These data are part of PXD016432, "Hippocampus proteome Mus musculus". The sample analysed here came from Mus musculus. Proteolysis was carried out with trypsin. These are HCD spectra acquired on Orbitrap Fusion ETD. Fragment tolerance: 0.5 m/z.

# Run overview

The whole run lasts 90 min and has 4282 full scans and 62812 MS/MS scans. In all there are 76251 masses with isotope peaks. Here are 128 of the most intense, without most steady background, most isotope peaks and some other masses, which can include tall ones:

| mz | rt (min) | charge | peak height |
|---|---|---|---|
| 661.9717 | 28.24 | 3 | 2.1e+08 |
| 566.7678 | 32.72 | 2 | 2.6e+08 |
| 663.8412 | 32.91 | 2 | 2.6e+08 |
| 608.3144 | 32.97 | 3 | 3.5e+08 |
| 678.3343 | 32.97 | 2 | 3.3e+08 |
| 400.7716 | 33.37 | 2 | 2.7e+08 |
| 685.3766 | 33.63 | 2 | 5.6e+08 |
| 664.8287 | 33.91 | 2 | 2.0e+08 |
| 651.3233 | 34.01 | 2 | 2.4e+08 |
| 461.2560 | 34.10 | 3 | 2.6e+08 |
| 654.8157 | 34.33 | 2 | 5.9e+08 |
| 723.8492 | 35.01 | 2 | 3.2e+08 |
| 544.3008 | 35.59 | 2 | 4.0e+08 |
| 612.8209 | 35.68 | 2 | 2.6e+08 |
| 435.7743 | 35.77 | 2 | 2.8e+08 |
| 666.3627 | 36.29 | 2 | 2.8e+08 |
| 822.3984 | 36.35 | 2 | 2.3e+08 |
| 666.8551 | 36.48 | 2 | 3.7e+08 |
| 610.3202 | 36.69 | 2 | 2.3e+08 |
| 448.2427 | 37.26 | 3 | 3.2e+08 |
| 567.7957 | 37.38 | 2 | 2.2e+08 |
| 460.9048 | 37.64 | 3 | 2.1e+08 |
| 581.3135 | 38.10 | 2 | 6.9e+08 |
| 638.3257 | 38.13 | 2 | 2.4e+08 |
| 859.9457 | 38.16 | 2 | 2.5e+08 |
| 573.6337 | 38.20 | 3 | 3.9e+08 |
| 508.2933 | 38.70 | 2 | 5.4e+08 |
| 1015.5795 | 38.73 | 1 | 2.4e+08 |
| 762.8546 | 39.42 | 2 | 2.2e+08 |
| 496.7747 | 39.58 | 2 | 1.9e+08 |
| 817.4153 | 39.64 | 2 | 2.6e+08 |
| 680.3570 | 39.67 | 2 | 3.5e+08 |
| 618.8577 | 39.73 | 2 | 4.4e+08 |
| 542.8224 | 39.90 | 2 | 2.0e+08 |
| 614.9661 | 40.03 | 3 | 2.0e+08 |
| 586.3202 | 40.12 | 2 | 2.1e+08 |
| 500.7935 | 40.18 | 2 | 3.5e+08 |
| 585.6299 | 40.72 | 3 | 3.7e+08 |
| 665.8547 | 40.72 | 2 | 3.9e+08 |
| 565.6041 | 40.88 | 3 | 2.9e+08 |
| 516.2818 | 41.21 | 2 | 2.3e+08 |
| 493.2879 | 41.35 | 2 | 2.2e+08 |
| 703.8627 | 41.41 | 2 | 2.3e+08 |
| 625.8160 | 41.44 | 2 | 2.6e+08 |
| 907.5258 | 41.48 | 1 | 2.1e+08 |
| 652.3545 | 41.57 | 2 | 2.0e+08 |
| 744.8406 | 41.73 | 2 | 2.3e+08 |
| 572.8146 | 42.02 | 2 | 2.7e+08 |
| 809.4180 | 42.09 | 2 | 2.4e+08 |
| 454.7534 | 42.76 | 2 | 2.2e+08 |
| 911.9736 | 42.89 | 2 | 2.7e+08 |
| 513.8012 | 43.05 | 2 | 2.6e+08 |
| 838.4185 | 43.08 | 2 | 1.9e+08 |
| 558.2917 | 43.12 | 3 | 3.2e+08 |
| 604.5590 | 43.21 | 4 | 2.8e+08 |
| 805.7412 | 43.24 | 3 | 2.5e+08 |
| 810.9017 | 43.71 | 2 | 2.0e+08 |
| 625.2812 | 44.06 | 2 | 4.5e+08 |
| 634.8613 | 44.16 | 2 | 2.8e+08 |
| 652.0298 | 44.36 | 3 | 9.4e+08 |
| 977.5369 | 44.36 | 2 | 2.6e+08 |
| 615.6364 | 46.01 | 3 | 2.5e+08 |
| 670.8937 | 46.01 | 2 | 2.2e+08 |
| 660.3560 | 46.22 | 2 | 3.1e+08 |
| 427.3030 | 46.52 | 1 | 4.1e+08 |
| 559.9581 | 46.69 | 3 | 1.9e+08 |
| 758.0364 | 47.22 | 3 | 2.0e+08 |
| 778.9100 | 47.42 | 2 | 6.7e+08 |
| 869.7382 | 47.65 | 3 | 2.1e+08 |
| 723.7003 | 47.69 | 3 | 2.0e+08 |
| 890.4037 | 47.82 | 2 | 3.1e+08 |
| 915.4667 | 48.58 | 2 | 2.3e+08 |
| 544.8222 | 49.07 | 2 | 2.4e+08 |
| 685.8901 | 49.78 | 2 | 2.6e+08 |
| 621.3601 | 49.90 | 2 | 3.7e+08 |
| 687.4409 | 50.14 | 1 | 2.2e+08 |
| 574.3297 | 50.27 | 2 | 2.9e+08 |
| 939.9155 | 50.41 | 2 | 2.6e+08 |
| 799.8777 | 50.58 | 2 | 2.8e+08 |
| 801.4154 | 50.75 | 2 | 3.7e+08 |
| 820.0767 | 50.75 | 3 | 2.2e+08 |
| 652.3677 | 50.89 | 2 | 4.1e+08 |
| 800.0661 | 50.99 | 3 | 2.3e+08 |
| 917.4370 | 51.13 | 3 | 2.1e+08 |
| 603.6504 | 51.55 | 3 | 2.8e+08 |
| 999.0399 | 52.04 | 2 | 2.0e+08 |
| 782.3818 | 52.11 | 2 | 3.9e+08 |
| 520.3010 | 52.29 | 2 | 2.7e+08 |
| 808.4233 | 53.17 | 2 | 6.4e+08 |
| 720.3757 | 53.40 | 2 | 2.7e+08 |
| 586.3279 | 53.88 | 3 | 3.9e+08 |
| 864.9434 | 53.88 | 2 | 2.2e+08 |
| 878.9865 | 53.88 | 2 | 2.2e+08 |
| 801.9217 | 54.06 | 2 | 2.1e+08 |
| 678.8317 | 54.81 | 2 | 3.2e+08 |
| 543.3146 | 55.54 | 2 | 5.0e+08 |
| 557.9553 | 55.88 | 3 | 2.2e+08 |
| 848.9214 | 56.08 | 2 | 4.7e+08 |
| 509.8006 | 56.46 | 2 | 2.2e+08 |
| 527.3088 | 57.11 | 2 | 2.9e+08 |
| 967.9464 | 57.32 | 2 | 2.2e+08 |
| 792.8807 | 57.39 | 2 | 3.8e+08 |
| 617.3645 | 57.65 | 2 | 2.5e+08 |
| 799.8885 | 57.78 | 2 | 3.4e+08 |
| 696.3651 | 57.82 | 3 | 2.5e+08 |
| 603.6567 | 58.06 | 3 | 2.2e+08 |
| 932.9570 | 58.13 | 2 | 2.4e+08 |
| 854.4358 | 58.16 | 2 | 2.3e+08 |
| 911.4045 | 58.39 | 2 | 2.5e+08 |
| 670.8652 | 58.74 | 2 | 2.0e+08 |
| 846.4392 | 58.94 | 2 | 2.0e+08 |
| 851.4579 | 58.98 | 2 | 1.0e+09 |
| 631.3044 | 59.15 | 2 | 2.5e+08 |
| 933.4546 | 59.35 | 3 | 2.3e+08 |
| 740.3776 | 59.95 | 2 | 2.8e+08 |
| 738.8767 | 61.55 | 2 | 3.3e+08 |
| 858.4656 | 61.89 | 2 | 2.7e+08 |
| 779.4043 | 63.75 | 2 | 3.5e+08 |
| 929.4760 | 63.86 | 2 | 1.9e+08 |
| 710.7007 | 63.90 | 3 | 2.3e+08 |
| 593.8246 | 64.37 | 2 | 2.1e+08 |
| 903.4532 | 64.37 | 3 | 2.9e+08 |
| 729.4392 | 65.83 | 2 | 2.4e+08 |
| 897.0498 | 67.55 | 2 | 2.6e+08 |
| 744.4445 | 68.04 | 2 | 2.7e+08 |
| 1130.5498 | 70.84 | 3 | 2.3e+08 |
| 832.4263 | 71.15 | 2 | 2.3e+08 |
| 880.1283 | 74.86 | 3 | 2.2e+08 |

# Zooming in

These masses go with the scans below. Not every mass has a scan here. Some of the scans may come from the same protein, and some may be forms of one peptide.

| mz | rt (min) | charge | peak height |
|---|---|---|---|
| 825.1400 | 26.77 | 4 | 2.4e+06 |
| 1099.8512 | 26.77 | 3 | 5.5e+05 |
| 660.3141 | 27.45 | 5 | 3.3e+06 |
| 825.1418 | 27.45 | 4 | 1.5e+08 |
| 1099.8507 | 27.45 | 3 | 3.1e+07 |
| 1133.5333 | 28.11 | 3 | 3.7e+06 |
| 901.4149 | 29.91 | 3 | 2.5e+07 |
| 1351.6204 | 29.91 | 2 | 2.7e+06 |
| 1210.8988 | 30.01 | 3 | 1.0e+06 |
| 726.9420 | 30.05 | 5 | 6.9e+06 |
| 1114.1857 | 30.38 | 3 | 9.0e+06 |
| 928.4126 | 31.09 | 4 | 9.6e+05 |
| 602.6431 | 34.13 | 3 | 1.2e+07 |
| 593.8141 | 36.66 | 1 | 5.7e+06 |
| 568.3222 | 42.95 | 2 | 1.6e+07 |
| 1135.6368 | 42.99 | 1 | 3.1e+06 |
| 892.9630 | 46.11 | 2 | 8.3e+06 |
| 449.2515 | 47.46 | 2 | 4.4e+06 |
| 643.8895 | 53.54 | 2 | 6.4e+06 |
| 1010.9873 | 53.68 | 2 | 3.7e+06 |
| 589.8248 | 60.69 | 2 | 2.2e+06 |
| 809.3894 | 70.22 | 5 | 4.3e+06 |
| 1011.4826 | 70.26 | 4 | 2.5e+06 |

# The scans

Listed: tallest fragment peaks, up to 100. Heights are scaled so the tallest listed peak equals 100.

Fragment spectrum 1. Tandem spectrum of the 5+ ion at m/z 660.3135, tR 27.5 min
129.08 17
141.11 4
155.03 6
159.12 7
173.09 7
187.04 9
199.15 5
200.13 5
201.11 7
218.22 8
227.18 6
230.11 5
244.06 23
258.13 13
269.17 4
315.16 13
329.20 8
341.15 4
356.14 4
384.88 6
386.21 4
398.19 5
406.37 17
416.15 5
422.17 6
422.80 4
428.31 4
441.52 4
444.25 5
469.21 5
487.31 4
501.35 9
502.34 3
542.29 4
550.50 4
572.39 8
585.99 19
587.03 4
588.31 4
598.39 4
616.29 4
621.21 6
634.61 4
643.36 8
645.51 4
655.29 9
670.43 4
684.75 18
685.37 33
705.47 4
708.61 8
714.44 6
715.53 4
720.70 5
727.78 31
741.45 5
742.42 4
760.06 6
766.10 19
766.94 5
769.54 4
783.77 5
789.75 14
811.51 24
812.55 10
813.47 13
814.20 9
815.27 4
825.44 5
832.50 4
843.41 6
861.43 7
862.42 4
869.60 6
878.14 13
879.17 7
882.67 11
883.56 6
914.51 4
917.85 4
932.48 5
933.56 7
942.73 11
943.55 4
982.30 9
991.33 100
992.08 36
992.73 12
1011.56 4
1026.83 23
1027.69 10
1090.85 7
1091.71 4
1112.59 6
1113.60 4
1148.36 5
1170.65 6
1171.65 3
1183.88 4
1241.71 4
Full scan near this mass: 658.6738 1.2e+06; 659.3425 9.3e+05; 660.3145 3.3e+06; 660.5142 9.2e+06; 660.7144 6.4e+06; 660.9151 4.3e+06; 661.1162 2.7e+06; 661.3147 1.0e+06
Fragment matches: {"b2": 129.08, "y2": 218.22, "b3": 258.13, "b5-H2O": 398.19, "y9++": 406.37, "b5": 416.15, "y4": 444.25, "b6": 487.31, "y5": 501.35, "y5 M+1": 502.34, "y6": 572.39, "y18+++": 585.99, "b7": 616.29, "y7": 643.36, "y21+++ or y14++": 684.75, "y22+++": 708.61, "y8": 714.44, "y23+++": 727.78, "y24+++": 766.10, "y25+++": 789.75, "y9": 811.51, "y9 M+1": 812.55, "y17++ or y26+++": 813.47, "b10-H2O": 843.41, "b10": 861.43, "b10 M+1": 862.42, "y18++": 878.14, "y10": 882.67, "y10 M+1": 883.56, "b11": 932.48, "y19++": 942.73, "y20-H2O++": 982.30, "y20++": 991.33, "y11": 1011.56, "y21++": 1026.83, "y12": 1112.59, "y12 M+1": 1113.60}
Peptide candidates:
1. AGEASAESTGAADGAAPEEGEAKKTEAPAAAGPEAK - 99%
Source protein: Brain acid soluble protein 1 (Basp1, Q91XV3)

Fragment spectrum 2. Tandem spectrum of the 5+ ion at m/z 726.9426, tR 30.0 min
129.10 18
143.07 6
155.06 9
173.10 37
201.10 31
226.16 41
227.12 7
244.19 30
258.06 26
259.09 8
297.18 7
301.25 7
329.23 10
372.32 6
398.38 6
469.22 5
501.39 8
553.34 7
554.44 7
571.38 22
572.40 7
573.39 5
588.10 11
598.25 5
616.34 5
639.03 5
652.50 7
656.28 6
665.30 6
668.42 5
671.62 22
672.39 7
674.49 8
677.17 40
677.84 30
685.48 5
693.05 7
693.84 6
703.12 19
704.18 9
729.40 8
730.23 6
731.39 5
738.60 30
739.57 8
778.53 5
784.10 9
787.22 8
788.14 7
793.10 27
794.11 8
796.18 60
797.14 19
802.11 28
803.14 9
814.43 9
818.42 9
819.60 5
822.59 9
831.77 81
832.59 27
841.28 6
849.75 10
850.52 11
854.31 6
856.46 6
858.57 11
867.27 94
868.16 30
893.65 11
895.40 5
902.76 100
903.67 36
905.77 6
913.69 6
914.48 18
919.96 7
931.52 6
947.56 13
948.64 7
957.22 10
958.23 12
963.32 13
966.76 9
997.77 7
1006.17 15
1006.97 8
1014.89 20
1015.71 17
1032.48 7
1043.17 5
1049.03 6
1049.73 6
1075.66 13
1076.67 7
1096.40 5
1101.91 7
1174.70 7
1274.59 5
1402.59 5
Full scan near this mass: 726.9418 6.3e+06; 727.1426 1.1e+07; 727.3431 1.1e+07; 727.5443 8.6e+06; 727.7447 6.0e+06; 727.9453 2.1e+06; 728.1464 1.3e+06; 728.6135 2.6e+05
Fragment matches: {"y1-H2O": 129.10, "a2": 173.10, "b2": 201.10, "y2-H2O": 226.16, "y2": 244.19, "b3": 258.06, "b4": 329.23, "y3": 372.32, "b6-H2O": 469.22, "y4": 501.39, "b7-H2O": 598.25, "b7": 616.34, "y11++": 652.50, "y19+++": 677.17, "y12++": 703.12, "y13++": 738.60, "y14++": 796.18, "b16++": 802.11, "y7": 818.42, "y7 M+1": 819.60, "y15++": 831.77, "b17++": 850.52, "y24+++ or y16++": 867.27, "y17-H2O++": 893.65, "y17++": 902.76, "b18++": 914.48, "b10": 931.52, "y8": 947.56, "y8 M+1": 948.64, "y18++": 966.76, "y19-H2O++ or y28+++": 1006.17, "y19++": 1014.89, "b11": 1032.48, "y9": 1075.66, "y9 M+1": 1076.67, "y10": 1174.70}
Peptide candidates:
1. AEGAGTEEEGTPKESEPQAAADATEVKESTEEKPK - 99%
Source protein: Brain acid soluble protein 1 (Basp1, Q91XV3)

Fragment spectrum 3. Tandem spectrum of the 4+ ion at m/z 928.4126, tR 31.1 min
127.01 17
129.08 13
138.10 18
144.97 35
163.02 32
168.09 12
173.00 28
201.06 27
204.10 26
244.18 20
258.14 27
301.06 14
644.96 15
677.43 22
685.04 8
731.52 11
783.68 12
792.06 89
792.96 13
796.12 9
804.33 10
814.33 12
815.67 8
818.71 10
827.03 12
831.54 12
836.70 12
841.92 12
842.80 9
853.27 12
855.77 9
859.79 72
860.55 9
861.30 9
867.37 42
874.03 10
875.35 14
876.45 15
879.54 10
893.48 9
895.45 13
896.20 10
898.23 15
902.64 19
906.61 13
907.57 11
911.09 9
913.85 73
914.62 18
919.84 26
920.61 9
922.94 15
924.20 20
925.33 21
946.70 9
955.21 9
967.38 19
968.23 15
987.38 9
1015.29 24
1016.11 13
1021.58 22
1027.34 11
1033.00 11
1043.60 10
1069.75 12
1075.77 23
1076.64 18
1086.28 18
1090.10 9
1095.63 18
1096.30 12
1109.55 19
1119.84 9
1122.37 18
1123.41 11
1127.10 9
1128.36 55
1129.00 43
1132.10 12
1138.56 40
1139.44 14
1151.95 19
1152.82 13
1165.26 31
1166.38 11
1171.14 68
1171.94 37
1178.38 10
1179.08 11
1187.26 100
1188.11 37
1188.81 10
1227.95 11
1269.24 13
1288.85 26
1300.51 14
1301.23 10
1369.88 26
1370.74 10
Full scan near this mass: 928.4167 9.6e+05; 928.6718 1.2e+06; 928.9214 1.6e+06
Against scan 2, this peptide measures about 79.94 Da heavier. Shared peaks include that scan's b2, b3, y2, y14++, y15++, y17++ and y19++.
Fragment matches: {"y1-H2O": 129.08, "b2": 201.06, "y2": 244.18, "b3": 258.14, "b14-H3PO4++": 685.04, "y6": 731.52, "y22+++": 792.06, "y14++": 796.12, "y15++": 831.54, "y24+++": 867.37, "y17++": 902.64, "precursor-H2O++++": 924.20, "y19++": 1015.29, "b22-H3PO4++ or y29-H2O+++": 1069.75, "y9 or y29+++": 1075.77, "y31+++": 1128.36, "y33-H3PO4+++": 1138.56, "y33+++": 1171.14, "y22++": 1187.26, "b25++": 1269.24, "y24++": 1300.51}
Peptide candidates:
1. AEGAGTEEEGT[+79.9663]PKESEPQAAADATEVKESTEEKPK - 50%
2. AEGAGT[+79.9663]EEEGTPKESEPQAAADATEVKESTEEKPK - 15%
3. AEGAGTEEEGTPKES[+79.9663]EPQAAADATEVKESTEEKPK - 10%
4. other - 25%
The fragments leave the site open.
Source protein: Brain acid soluble protein 1 (Basp1, Q91XV3), if the peptide is right

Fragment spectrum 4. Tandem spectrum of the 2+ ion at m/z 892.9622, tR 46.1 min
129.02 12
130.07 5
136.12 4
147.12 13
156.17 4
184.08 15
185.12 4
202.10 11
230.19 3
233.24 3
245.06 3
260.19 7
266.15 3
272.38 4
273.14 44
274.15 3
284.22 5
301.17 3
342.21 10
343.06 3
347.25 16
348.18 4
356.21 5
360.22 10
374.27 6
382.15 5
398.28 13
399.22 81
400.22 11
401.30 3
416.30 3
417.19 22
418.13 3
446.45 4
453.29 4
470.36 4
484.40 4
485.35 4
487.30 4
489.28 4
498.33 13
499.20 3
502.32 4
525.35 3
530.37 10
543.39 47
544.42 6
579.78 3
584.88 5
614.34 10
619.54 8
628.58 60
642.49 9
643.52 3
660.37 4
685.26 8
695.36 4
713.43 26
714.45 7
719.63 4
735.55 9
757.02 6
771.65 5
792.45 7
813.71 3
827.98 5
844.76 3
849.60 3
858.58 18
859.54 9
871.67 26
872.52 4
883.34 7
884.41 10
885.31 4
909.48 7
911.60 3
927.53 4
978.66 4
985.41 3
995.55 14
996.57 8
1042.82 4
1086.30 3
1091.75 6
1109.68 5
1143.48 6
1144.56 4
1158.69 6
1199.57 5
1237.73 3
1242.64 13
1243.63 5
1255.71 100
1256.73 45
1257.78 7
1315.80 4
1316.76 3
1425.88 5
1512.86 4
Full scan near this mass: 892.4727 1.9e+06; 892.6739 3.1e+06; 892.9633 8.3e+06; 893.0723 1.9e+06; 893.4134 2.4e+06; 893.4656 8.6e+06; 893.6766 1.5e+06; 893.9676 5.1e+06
Fragment matches: {"imm(Y)": 136.12, "y1": 147.12, "b2-H2O": 184.08, "b2": 202.10, "a3": 245.06, "y2": 260.19, "b3": 273.14, "b4-H2O": 342.21, "y3": 347.25, "b4": 360.22, "b5-H2O": 399.22, "b5-H2O M+1": 400.22, "b5": 417.19, "b5 M+1": 418.13, "y4": 446.45, "y9++": 498.33, "a6": 502.32, "y5-H2O": 525.35, "b6": 530.37, "y5": 543.39, "y5 M+1": 544.42, "y11++": 628.58, "y6": 642.49, "y6 M+1": 643.52, "y13++": 713.43, "y14++": 757.02, "y15++": 792.45, "y16++": 827.98, "y8": 858.58, "y8 M+1": 859.54, "b9-H2O": 909.48, "b9": 927.53, "y9": 995.55, "y9 M+1": 996.57, "b11": 1143.48, "b11 M+1": 1144.56, "y10": 1158.69, "y11-H2O": 1237.73, "b12": 1242.64, "b12 M+1": 1243.63, "y11": 1255.71, "y11 M+1": 1256.73, "y13": 1425.88, "y14": 1512.86}
Peptide candidates:
1. [+43.0058]-SAASGIPYHSEVPVSLK - 90%
Source protein: Spectrin beta chain, non-erythrocytic 1 (Sptbn1, Q62261)

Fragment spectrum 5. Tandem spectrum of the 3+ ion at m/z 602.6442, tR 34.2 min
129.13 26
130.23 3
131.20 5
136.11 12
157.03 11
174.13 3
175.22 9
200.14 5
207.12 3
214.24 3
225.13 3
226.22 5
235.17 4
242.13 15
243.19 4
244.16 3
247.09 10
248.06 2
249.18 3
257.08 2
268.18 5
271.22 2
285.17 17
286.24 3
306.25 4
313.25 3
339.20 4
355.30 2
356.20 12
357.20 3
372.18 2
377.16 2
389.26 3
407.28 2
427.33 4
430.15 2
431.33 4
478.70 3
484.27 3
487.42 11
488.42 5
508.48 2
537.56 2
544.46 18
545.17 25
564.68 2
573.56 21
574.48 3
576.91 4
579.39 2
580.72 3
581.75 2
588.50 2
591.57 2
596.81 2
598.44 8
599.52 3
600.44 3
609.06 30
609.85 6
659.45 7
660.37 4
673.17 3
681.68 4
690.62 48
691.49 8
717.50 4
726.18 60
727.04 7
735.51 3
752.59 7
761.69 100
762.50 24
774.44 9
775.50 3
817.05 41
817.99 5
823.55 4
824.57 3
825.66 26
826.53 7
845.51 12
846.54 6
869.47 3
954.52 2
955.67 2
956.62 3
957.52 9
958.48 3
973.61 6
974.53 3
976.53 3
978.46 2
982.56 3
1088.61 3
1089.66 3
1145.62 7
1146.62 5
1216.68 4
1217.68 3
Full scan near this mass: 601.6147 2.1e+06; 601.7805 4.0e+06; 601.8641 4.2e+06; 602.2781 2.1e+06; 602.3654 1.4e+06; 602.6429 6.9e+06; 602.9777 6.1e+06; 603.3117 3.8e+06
Fragment matches: {"a1": 129.13, "imm(Y)": 136.11, "b1 or y1-H2O": 157.03, "y1": 175.22, "b2-NH3": 268.18, "b2": 285.17, "b3-NH3": 339.20, "b3": 356.20, "b3 M+1": 357.20, "b4": 427.33, "y3": 431.33, "y8++": 487.42, "y4": 544.46, "y10++": 573.56, "y11++": 609.06, "y5": 659.45, "y12++": 690.62, "y13++": 726.18, "y14++": 761.69, "y6": 774.44, "y6 M+1": 775.50, "y15++": 825.66, "y7": 845.51, "y7 M+1": 846.54, "y8": 973.61, "y8 M+1": 974.53, "y9": 1088.61, "y10": 1145.62, "y10 M+1": 1146.62, "y11": 1216.68, "y11 M+1": 1217.68}
Peptide candidates:
1. [+43.0058]-LQAAYAGDKADDIQKR - 85%
2. other - 15%
Source protein: Spectrin beta chain, non-erythrocytic 1 (Sptbn1, Q62261)

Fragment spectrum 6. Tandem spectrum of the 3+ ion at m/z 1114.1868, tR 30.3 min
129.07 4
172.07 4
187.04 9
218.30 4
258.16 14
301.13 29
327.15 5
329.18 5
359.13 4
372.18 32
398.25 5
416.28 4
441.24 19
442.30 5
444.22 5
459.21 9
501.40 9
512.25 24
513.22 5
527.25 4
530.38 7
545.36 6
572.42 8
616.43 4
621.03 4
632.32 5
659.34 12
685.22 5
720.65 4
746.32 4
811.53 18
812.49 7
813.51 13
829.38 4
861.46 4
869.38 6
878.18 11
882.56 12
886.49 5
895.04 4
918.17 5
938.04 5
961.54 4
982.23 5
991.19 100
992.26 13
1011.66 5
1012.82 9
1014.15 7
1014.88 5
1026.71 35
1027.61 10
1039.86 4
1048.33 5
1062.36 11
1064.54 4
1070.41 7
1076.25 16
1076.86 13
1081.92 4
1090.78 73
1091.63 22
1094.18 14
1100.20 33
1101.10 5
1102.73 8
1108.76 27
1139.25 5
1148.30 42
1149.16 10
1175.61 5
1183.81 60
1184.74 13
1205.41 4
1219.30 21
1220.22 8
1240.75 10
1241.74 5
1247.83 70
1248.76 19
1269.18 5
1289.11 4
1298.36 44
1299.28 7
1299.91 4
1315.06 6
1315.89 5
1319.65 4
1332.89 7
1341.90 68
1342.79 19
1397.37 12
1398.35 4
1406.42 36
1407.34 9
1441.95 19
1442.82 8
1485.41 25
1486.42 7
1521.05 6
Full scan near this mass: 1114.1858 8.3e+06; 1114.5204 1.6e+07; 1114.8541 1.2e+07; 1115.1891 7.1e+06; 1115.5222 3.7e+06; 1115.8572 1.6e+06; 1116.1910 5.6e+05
Against scan 1, this peptide measures about 43.01 Da heavier. The peaks in common include scan 1's y5, y6, y9, y10, y11, y18++, y20++ and y21++. Moved by the same mass: that scan's b2 to 172.07, b3 to 301.13, b5 to 459.21, b6 to 530.38, b7 to 659.34.
Fragment matches: {"b2": 172.07, "y2": 218.30, "b3": 301.13, "y3-H2O": 329.18, "b4": 372.18, "b5-H2O": 441.24, "b5-H2O M+1": 442.30, "y4": 444.22, "b5": 459.21, "y5": 501.40, "b6-H2O": 512.25, "b6-H2O M+1": 513.22, "b6": 530.38, "y6": 572.42, "y13++": 621.03, "b7": 659.34, "b8": 746.32, "y9": 811.53, "y9 M+1": 812.49, "y17++ or y26+++": 813.51, "b9-H2O": 829.38, "y18++": 878.18, "y10": 882.56, "y20++": 991.19, "y11": 1011.66, "y21++": 1026.71, "y22++": 1062.36, "y35+++": 1076.25, "y23++": 1090.78, "y24++": 1148.30, "y25++": 1183.81, "y26++": 1219.30, "y13": 1240.75, "y13 M+1": 1241.74, "y27++": 1247.83, "y28++": 1298.36, "y29++": 1341.90, "y30-H2O++": 1397.37, "y30++": 1406.42, "y31++": 1441.95, "y32++": 1485.41}
Peptide candidates:
1. [+43.0058]-AGEASAESTGAADGAAPEEGEAKKTEAPAAAGPEAK - 80%
2. other - 20%
Source protein: Brain acid soluble protein 1 (Basp1, Q91XV3), if the peptide is right

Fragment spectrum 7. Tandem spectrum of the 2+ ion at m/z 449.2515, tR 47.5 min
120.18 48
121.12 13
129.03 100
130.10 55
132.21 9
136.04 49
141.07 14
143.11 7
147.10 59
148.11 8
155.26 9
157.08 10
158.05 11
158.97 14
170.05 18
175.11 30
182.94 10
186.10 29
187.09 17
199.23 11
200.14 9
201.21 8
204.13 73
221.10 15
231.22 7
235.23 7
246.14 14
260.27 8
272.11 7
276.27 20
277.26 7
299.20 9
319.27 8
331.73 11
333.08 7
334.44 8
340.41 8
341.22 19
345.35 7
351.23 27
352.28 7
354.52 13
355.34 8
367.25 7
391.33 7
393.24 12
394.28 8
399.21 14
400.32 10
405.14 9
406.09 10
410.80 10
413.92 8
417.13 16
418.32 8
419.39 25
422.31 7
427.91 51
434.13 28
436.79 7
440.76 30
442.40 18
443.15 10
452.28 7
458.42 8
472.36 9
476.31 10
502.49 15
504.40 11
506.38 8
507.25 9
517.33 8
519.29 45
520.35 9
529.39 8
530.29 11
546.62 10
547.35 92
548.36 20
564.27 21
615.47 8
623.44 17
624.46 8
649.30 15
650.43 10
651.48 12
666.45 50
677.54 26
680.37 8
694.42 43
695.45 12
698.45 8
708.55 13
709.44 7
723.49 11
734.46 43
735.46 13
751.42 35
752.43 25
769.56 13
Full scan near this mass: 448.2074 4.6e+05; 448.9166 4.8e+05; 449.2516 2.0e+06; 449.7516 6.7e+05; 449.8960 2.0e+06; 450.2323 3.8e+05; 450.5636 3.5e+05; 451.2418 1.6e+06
Fragment matches: {"imm(F)": 120.18, "y1-H2O": 129.03, "y1": 147.10, "y2-H2O": 186.10, "b1": 200.14, "y2": 204.13, "a2": 319.27, "y3": 351.23, "y3 M+1": 352.28, "b3-NH3": 417.13, "b4-NH3": 530.29, "b4": 547.35, "b4 M+1": 548.36, "y6-H2O": 680.37, "b5": 694.42, "b5 M+1": 695.45, "y6": 698.45, "b6": 751.42}
Peptide candidates:
1. [+43.0058]-RFSLFGK - 85%
2. other - 15%
Source protein: Spectrin beta chain, non-erythrocytic 1 (Sptbn1, Q62261) (or a close relative)

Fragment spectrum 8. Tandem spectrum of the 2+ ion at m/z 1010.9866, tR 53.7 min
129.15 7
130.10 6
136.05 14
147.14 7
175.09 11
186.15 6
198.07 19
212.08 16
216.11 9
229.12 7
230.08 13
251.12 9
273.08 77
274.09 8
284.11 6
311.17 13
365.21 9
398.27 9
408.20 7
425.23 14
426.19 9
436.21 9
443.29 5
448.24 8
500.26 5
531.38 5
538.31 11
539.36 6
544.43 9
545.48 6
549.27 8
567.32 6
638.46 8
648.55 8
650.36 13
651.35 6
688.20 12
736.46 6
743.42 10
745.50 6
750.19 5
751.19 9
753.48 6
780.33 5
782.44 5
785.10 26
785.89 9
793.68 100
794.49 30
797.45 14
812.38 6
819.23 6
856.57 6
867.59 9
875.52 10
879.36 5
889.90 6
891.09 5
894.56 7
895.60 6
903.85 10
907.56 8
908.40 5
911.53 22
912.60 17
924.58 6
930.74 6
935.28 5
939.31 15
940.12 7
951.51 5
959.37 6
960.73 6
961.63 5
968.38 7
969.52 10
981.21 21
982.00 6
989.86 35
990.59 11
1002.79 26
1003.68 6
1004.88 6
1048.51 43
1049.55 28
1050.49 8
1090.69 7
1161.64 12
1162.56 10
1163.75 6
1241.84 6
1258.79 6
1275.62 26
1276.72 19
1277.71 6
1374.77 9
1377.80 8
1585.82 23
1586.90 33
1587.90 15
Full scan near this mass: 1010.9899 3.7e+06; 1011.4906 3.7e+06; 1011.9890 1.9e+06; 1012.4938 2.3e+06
Fragment matches: {"imm(Y)": 136.05, "y1": 175.09, "b2-H2O": 198.07, "b2": 216.11, "b3": 273.08, "a4": 408.20, "b4": 436.21, "y3": 448.24, "y4-H2O": 531.38, "y4": 549.27, "y10++": 638.46, "y5": 650.36, "y5 M+1": 651.35, "y11++": 688.20, "y6-NH3": 780.33, "y13++": 793.68, "y6": 797.45, "y7": 911.53, "y16++": 939.31, "y8": 1048.51, "y8 M+1": 1049.55, "y9": 1161.64, "y9 M+1": 1162.56, "y10": 1275.62, "y10 M+1": 1276.72, "y11": 1374.77, "y13": 1585.82}
Peptide candidates:
1. [+43.0058]-TAGYPNVNIHNFTTSWR - 90%
Source protein: Spectrin beta chain, non-erythrocytic 1 (Sptbn1, Q62261)

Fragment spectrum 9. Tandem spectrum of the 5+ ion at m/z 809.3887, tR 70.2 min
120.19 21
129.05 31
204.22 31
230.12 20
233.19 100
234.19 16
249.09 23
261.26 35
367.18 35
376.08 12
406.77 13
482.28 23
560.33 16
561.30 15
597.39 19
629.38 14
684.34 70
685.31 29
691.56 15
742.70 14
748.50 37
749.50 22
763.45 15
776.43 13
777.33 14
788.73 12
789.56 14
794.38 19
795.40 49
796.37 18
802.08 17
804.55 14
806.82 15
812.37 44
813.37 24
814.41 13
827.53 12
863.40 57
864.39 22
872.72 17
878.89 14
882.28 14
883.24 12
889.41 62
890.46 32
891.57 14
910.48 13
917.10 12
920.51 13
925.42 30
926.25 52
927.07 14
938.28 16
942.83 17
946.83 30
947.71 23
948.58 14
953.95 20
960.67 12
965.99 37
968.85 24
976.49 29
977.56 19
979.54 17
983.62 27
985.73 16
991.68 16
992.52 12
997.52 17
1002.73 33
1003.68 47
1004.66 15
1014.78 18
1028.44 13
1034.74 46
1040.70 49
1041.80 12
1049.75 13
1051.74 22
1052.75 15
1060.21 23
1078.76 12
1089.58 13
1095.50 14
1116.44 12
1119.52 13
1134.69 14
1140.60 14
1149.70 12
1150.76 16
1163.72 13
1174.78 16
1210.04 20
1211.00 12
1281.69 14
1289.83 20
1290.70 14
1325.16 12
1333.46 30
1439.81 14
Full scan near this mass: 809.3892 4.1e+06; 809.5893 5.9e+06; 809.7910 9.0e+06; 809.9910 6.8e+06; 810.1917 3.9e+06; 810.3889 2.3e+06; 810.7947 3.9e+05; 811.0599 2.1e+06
Fragment matches: {"imm(F)": 120.19, "y1-H2O": 129.05, "y2": 204.22, "a2": 233.19, "b2": 261.26, "y3": 367.18, "b3": 376.08, "y4": 482.28, "y5": 597.39, "y6": 684.34, "y6 M+1": 685.31, "y7-H2O": 794.38, "y7-NH3": 795.40, "y7-NH3 M+1": 796.37, "y7": 812.37, "y7 M+1": 813.37, "b8 or y23+++": 889.41, "y8": 925.42, "y17++": 1002.73, "y26+++": 1014.78, "y18++": 1060.21, "y28+++": 1095.50, "y19++": 1116.44, "y10": 1140.60, "b10": 1149.70, "y22++": 1289.83, "y23++": 1333.46, "y13": 1439.81}
Peptide candidates:
1. LFDANKAELFTQSC[+57.0215]ADLDKWLHGLESQIQSDDYGK - 99%
Source protein: Spectrin beta chain, non-erythrocytic 1 (Sptbn1, Q62261)

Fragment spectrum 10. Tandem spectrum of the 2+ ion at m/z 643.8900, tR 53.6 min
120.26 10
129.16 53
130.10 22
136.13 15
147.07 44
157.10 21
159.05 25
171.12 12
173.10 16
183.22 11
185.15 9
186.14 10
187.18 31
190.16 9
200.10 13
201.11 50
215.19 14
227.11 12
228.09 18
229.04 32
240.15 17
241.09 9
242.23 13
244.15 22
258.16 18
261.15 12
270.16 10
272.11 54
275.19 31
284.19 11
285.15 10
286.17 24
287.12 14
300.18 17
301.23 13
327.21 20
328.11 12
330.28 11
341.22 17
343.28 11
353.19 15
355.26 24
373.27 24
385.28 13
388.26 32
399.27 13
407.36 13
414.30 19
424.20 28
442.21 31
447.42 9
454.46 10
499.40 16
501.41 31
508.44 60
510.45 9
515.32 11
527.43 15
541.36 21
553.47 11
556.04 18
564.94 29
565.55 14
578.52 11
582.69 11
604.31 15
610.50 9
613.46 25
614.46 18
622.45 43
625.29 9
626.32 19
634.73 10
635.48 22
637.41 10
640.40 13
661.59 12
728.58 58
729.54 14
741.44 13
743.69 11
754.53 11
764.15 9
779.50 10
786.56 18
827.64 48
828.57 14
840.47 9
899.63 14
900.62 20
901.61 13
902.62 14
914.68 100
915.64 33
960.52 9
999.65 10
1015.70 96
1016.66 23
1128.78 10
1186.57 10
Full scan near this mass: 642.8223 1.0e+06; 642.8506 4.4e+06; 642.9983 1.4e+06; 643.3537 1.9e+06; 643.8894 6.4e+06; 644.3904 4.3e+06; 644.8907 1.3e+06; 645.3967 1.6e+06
Fragment matches: {"y1-H2O": 129.16, "y1": 147.07, "b1": 159.05, "a2": 244.15, "b2": 272.11, "y2": 275.19, "b3-H2O": 355.26, "b3": 373.27, "y3": 388.26, "y7++": 414.30, "b4-H2O": 442.21, "y4": 501.41, "y9++": 508.44, "y10++": 564.94, "y5": 614.46, "y6": 728.58, "y6 M+1": 729.54, "y7": 827.64, "y7 M+1": 828.57, "y8": 914.68, "y8 M+1": 915.64, "y9": 1015.70, "y9 M+1": 1016.66, "y10": 1128.78}
Peptide candidates:
1. [+43.0058]-DLTSVNILLKK - 90%
Source protein: Spectrin beta chain, non-erythrocytic 1 (Sptbn1, Q62261)

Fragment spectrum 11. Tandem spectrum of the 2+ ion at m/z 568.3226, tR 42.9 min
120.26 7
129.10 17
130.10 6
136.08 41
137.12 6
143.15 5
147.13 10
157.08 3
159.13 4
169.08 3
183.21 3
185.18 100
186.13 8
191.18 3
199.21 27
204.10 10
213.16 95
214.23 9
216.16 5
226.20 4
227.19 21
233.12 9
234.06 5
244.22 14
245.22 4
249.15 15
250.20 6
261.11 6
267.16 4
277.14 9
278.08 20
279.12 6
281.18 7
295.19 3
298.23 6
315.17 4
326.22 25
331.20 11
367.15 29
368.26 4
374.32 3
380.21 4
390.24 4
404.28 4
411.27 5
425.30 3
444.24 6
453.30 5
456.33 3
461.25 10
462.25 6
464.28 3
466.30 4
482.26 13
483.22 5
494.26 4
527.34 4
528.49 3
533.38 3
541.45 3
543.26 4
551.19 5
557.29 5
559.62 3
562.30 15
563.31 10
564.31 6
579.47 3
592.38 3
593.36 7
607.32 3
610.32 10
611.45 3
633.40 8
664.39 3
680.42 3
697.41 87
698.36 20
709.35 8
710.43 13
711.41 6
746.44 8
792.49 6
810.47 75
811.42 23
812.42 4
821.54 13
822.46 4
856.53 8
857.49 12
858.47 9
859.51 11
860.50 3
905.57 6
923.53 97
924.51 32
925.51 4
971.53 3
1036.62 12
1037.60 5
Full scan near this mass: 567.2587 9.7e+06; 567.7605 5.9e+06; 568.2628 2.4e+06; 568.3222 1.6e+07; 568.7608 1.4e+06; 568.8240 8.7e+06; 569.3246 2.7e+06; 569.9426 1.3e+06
Fragment matches: {"y1-H2O": 129.10, "imm(Y)": 136.08, "y1": 147.13, "a2": 185.18, "y2": 204.10, "b2": 213.16, "a3": 298.23, "b3": 326.22, "y3": 367.15, "y3 M+1": 368.26, "y4-H2O": 464.28, "y4": 482.26, "y4 M+1": 483.22, "y5-H2O": 592.38, "y5": 610.32, "y5 M+1": 611.45, "y6": 697.41, "y6 M+1": 698.36, "y7-H2O": 792.49, "y7": 810.47, "y7 M+1": 811.42, "y8-H2O": 905.57, "y8": 923.53, "y8 M+1": 924.51, "b9-H2O": 971.53, "y9": 1036.62, "y9 M+1": 1037.60}
Peptide candidates:
1. VLLLSQDYGK - 99%
Source protein: Spectrin beta chain, non-erythrocytic 1 (Sptbn1, Q62261)

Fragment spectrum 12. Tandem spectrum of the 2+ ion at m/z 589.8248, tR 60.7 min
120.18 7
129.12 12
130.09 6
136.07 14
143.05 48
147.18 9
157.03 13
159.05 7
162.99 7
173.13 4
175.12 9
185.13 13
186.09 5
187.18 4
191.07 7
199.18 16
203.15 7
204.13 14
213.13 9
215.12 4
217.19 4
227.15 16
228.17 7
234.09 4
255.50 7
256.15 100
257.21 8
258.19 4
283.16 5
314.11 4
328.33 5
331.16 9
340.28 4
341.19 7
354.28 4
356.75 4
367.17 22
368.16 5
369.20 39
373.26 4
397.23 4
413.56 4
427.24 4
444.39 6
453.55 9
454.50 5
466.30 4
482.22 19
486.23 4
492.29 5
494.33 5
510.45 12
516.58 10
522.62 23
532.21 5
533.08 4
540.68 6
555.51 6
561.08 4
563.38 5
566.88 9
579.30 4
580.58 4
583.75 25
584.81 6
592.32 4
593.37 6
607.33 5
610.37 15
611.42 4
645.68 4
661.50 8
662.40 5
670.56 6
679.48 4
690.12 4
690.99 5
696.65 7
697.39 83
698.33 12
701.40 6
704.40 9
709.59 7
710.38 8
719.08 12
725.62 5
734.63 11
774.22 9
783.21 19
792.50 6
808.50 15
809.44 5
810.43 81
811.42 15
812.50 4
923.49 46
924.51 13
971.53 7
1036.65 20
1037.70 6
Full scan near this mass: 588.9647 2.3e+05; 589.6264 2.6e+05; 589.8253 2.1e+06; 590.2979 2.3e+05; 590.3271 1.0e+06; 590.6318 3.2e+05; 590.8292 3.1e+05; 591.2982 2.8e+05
Relative to scan 11, the neutral mass is about 43.00 Da heavier. Recurring here: scan 11's y1, y2, y3, y4, y5, y7, y8 and y9. Shifted by that mass: that scan's b2 to 256.15, b3 to 369.20.
Fragment matches: {"y1-H2O": 129.12, "imm(Y)": 136.07, "b1": 143.05, "y1": 147.18, "y2": 204.13, "b2": 256.15, "a3": 341.19, "y3": 367.17, "y3 M+1": 368.16, "b3": 369.20, "y4": 482.22, "y5-H2O": 592.32, "y5": 610.37, "y5 M+1": 611.42, "y6 or b6": 697.39, "y7": 810.43, "y7 M+1": 811.42, "y8": 923.49, "y8 M+1": 924.51, "y9": 1036.65, "y9 M+1": 1037.70}
Peptide candidates:
1. [+43.0058]-VLLLSQDYGK - 90%
Source protein: Spectrin beta chain, non-erythrocytic 1 (Sptbn1, Q62261)

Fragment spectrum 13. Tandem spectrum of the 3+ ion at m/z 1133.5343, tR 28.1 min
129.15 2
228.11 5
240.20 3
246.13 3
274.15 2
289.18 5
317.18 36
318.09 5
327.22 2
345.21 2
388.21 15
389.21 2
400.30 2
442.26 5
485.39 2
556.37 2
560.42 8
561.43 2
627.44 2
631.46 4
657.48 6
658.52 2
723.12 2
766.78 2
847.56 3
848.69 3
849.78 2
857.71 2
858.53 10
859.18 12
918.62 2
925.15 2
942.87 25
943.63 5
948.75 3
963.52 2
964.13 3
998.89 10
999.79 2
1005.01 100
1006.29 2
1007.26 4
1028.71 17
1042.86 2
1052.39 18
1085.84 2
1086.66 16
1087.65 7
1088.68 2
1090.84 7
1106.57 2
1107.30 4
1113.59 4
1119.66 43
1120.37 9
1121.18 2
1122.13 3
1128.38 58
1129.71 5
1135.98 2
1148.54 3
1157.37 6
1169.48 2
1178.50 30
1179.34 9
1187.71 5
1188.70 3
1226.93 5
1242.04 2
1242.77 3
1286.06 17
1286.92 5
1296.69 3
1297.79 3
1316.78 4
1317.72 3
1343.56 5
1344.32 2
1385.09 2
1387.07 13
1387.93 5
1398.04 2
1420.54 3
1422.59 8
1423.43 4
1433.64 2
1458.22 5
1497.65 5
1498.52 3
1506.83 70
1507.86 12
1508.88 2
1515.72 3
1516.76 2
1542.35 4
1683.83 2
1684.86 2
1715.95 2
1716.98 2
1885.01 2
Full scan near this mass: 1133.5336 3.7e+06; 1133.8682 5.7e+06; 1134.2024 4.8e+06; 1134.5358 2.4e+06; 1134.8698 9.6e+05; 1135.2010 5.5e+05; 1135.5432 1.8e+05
Fragment matches: {"b2-H2O": 228.11, "b2": 246.13, "b3": 317.18, "b4": 388.21, "b4 M+1": 389.21, "b6": 556.37, "y6": 560.42, "y6 M+1": 561.43, "y7": 631.46, "y9": 847.56, "y18++": 858.53, "y10": 918.62, "y20++ or y30-H2O+++": 942.87, "y21++": 1007.26, "y12": 1086.66, "y12 M+1": 1087.65, "a12": 1113.59, "y24++": 1129.71, "y25++": 1178.50, "y13": 1187.71, "y13 M+1": 1188.70, "y27++": 1286.06, "y14": 1316.78, "y14 M+1": 1317.72, "y29++": 1387.07, "b16": 1515.72, "b16 M+1": 1516.76, "b18": 1683.83, "b18 M+1": 1684.86, "y18": 1715.95, "y18 M+1": 1716.98}
Peptide candidates:
1. [+43.0058]-SDAAPAASDSKPSSAEPAPSSKETPAASEAPSSAAK - 85%
2. other - 15%
Source protein: Brain acid soluble protein 1 (Basp1, Q91XV3)

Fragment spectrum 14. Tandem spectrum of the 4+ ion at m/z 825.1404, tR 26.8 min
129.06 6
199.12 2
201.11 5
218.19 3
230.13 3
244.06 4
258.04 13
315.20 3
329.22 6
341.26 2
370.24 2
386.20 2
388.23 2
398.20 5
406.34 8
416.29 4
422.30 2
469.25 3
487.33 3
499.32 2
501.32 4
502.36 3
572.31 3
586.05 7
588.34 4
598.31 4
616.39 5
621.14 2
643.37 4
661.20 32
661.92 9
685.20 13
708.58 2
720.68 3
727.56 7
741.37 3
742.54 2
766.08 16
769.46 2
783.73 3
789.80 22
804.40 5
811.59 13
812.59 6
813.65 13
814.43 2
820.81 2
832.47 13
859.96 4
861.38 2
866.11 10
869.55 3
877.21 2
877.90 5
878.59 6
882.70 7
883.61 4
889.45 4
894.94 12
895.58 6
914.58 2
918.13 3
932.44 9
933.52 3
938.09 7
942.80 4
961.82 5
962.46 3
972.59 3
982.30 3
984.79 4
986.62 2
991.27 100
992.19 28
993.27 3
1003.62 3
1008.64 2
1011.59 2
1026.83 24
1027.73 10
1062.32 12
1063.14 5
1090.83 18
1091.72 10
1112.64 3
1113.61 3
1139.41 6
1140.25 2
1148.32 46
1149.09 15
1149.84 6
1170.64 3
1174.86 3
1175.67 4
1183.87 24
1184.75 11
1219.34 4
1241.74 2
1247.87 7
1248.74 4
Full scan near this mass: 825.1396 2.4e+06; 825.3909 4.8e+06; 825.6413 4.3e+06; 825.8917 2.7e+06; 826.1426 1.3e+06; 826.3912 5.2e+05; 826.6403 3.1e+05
The same neutral mass as scan 1, at another charge. Shared peaks include that scan's y9, y9++, y11, y12, y20++, y21++, y24+++ and y25+++.
Fragment matches: {"y2": 218.19, "a3": 230.13, "b3": 258.04, "b5-H2O": 398.20, "y9++": 406.34, "b5": 416.29, "b6-H2O": 469.25, "b6": 487.33, "y5": 501.32, "y6": 572.31, "b7-H2O": 598.31, "b7": 616.39, "y7": 643.37, "y20+++": 661.20, "y24+++": 766.08, "y25+++": 789.80, "b9": 804.40, "y9": 811.59, "y9 M+1": 812.59, "y17++": 813.65, "y27+++": 832.47, "b10": 861.38, "y29+++": 894.94, "b11": 932.44, "b11 M+1": 933.52, "y20++": 991.27, "y11": 1011.59, "y21++": 1026.83, "y22++": 1062.32, "y23++": 1090.83, "y12": 1112.64, "y24++": 1148.32, "y25++": 1183.87}
Peptide candidates:
1. AGEASAESTGAADGAAPEEGEAKKTEAPAAAGPEAK - 99%
Source protein: Brain acid soluble protein 1 (Basp1, Q91XV3)

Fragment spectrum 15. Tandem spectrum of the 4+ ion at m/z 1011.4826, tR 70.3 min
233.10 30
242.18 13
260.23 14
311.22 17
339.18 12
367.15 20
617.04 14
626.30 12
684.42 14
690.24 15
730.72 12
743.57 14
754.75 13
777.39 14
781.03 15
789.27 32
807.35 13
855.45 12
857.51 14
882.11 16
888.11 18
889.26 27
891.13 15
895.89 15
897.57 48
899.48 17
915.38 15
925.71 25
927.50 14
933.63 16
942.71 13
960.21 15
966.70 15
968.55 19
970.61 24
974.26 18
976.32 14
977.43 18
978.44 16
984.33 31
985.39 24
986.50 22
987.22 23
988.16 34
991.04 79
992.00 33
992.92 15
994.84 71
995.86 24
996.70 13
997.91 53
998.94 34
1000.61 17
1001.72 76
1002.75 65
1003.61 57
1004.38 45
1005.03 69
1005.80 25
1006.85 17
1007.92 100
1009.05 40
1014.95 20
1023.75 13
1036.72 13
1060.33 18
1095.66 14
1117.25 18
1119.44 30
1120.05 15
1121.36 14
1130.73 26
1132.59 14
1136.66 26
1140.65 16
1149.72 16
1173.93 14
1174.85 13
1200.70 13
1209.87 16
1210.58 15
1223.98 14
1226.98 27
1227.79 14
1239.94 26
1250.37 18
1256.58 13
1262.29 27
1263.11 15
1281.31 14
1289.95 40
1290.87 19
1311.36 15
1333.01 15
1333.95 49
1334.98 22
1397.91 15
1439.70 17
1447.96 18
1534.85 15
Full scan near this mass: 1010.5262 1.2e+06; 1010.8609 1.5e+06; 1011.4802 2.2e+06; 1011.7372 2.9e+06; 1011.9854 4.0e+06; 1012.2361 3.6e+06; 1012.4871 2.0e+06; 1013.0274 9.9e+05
Same neutral mass as scan 9, in a different charge state and at about the same time. Recurring here: that scan's y3, y6, y10, y13, y18++, y22++ and y23++.
Fragment matches: {"a2": 233.10, "y3": 367.15, "y6": 684.42, "b8 or y23+++": 889.26, "b26+++": 997.91, "y18++": 1060.33, "b10-NH3": 1132.59, "y10": 1140.65, "b10 or b30+++": 1149.72, "y20++": 1173.93, "y21++": 1209.87, "y22++": 1289.95, "y23++": 1333.01, "y13": 1439.70, "y25++": 1447.96}
Peptide candidates:
1. LFDANKAELFTQSC[+57.0215]ADLDKWLHGLESQIQSDDYGK - 99%
Source protein: Spectrin beta chain, non-erythrocytic 1 (Sptbn1, Q62261)

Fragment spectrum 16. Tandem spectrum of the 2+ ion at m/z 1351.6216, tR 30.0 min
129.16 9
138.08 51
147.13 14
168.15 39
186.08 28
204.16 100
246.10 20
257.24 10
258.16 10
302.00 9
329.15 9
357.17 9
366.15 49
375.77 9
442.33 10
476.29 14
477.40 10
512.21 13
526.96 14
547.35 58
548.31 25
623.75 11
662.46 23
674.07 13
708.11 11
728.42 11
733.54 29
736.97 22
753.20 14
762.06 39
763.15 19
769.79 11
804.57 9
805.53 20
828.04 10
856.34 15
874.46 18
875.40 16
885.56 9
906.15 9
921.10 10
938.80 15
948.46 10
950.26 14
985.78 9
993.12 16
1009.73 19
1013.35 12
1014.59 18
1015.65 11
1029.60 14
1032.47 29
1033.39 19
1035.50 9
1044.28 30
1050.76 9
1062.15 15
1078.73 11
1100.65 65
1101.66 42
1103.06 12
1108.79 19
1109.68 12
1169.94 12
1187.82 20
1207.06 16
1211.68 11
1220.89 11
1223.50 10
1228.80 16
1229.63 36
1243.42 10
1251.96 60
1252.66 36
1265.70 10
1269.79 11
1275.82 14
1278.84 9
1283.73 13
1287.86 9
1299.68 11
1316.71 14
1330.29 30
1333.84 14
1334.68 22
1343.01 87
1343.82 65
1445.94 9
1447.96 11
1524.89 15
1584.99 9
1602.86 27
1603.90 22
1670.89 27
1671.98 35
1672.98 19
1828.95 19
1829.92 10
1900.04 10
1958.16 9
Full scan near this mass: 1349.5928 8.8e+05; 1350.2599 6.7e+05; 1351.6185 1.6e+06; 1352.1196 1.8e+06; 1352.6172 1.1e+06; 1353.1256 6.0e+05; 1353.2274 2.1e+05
Compared with scan 2, the neutral mass is about 928.45 Da lighter. The peaks in common include that scan's b3, b4 and b11. Moved by the same mass: scan 2's y9 to 147.13 (y1 here), y10 to 246.10 (y2 here).
Fragment matches: {"y1-H2O": 129.16, "y1": 147.13, "y2": 246.10, "b3": 258.16, "b4": 329.15, "y4": 476.29, "y5": 547.35, "y5 M+1": 548.31, "y6": 662.46, "y7": 733.54, "y8": 804.57, "b9-H2O": 856.34, "b9": 874.46, "b11": 1032.47, "b11 M+1": 1033.39, "y20++": 1044.28, "b22++": 1078.73, "y11": 1100.65, "y11 M+1": 1101.66, "y21++": 1108.79, "y23++": 1187.82, "y12-H2O": 1211.68, "y12": 1229.63, "y25++": 1251.96, "y13-NH3": 1299.68, "y13": 1316.71, "precursor-H2O++": 1343.01, "b16": 1602.86, "b16 M+1": 1603.90, "y16": 1670.89, "y18": 1828.95, "y18 M+1": 1829.92}
Peptide candidates:
1. AEGAGTEEEGTPKESEPQAAADATEVK - 99%
Source protein: Brain acid soluble protein 1 (Basp1, Q91XV3)

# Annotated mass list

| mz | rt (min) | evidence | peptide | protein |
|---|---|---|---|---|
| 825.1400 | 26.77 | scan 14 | AGEASAESTGAADGAAPEEGEAKKTEAPAAAGPEAK | Basp1 |
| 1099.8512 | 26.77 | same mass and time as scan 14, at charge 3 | AGEASAESTGAADGAAPEEGEAKKTEAPAAAGPEAK | Basp1 |
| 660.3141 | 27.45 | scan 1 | AGEASAESTGAADGAAPEEGEAKKTEAPAAAGPEAK | Basp1 |
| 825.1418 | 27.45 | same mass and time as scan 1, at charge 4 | AGEASAESTGAADGAAPEEGEAKKTEAPAAAGPEAK | Basp1 |
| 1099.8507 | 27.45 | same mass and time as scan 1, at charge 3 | AGEASAESTGAADGAAPEEGEAKKTEAPAAAGPEAK | Basp1 |
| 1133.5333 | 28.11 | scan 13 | [+43.0058]-SDAAPAASDSKPSSAEPAPSSKETPAASEAPSSAAK | Basp1 |
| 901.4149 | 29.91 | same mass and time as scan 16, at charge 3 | AEGAGTEEEGTPKESEPQAAADATEVK | Basp1 |
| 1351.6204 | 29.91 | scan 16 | AEGAGTEEEGTPKESEPQAAADATEVK | Basp1 |
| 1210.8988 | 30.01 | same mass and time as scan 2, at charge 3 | AEGAGTEEEGTPKESEPQAAADATEVKESTEEKPK | Basp1 |
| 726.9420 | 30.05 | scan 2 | AEGAGTEEEGTPKESEPQAAADATEVKESTEEKPK | Basp1 |
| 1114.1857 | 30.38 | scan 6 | [+43.0058]-AGEASAESTGAADGAAPEEGEAKKTEAPAAAGPEAK (uncertain) | Basp1, if the peptide is right |
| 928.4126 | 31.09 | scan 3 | AEGAGTEEEGT[+79.9663]PKESEPQAAADATEVKESTEEKPK (uncertain) | Basp1, if the peptide is right |
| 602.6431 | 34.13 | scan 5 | [+43.0058]-LQAAYAGDKADDIQKR | Sptbn1 |
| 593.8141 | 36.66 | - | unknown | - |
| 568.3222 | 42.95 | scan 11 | VLLLSQDYGK | Sptbn1 |
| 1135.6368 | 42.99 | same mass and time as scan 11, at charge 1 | VLLLSQDYGK | Sptbn1 |
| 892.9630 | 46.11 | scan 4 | [+43.0058]-SAASGIPYHSEVPVSLK | Sptbn1 |
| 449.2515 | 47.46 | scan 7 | [+43.0058]-RFSLFGK | Sptbn1 (or a close relative) |
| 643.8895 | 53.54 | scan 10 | [+43.0058]-DLTSVNILLKK | Sptbn1 |
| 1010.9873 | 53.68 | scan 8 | [+43.0058]-TAGYPNVNIHNFTTSWR | Sptbn1 |
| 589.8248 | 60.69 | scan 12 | [+43.0058]-VLLLSQDYGK | Sptbn1 |
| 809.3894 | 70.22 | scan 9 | LFDANKAELFTQSC[+57.0215]ADLDKWLHGLESQIQSDDYGK | Sptbn1 |
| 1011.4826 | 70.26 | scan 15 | LFDANKAELFTQSC[+57.0215]ADLDKWLHGLESQIQSDDYGK | Sptbn1 |

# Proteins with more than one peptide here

- Scans 1, 2, 13, 14 and 16: 4 peptides of Brain acid soluble protein 1 (Basp1, Q91XV3). These scans cover residues 26-60 and 124-195 of its 226 residues. Scans 3 and 6 may belong here too.
- Scans 4, 5, 7, 8, 9, 10, 11, 12 and 15: 7 peptides of Spectrin beta chain, non-erythrocytic 1 (Sptbn1, Q62261). These scans cover residues 187-203, 549-558, 1376-1421, 1870-1885, 2241-2257 and 2355-2361 of its 2363 residues. 1 of the peptides could also come from a close relative.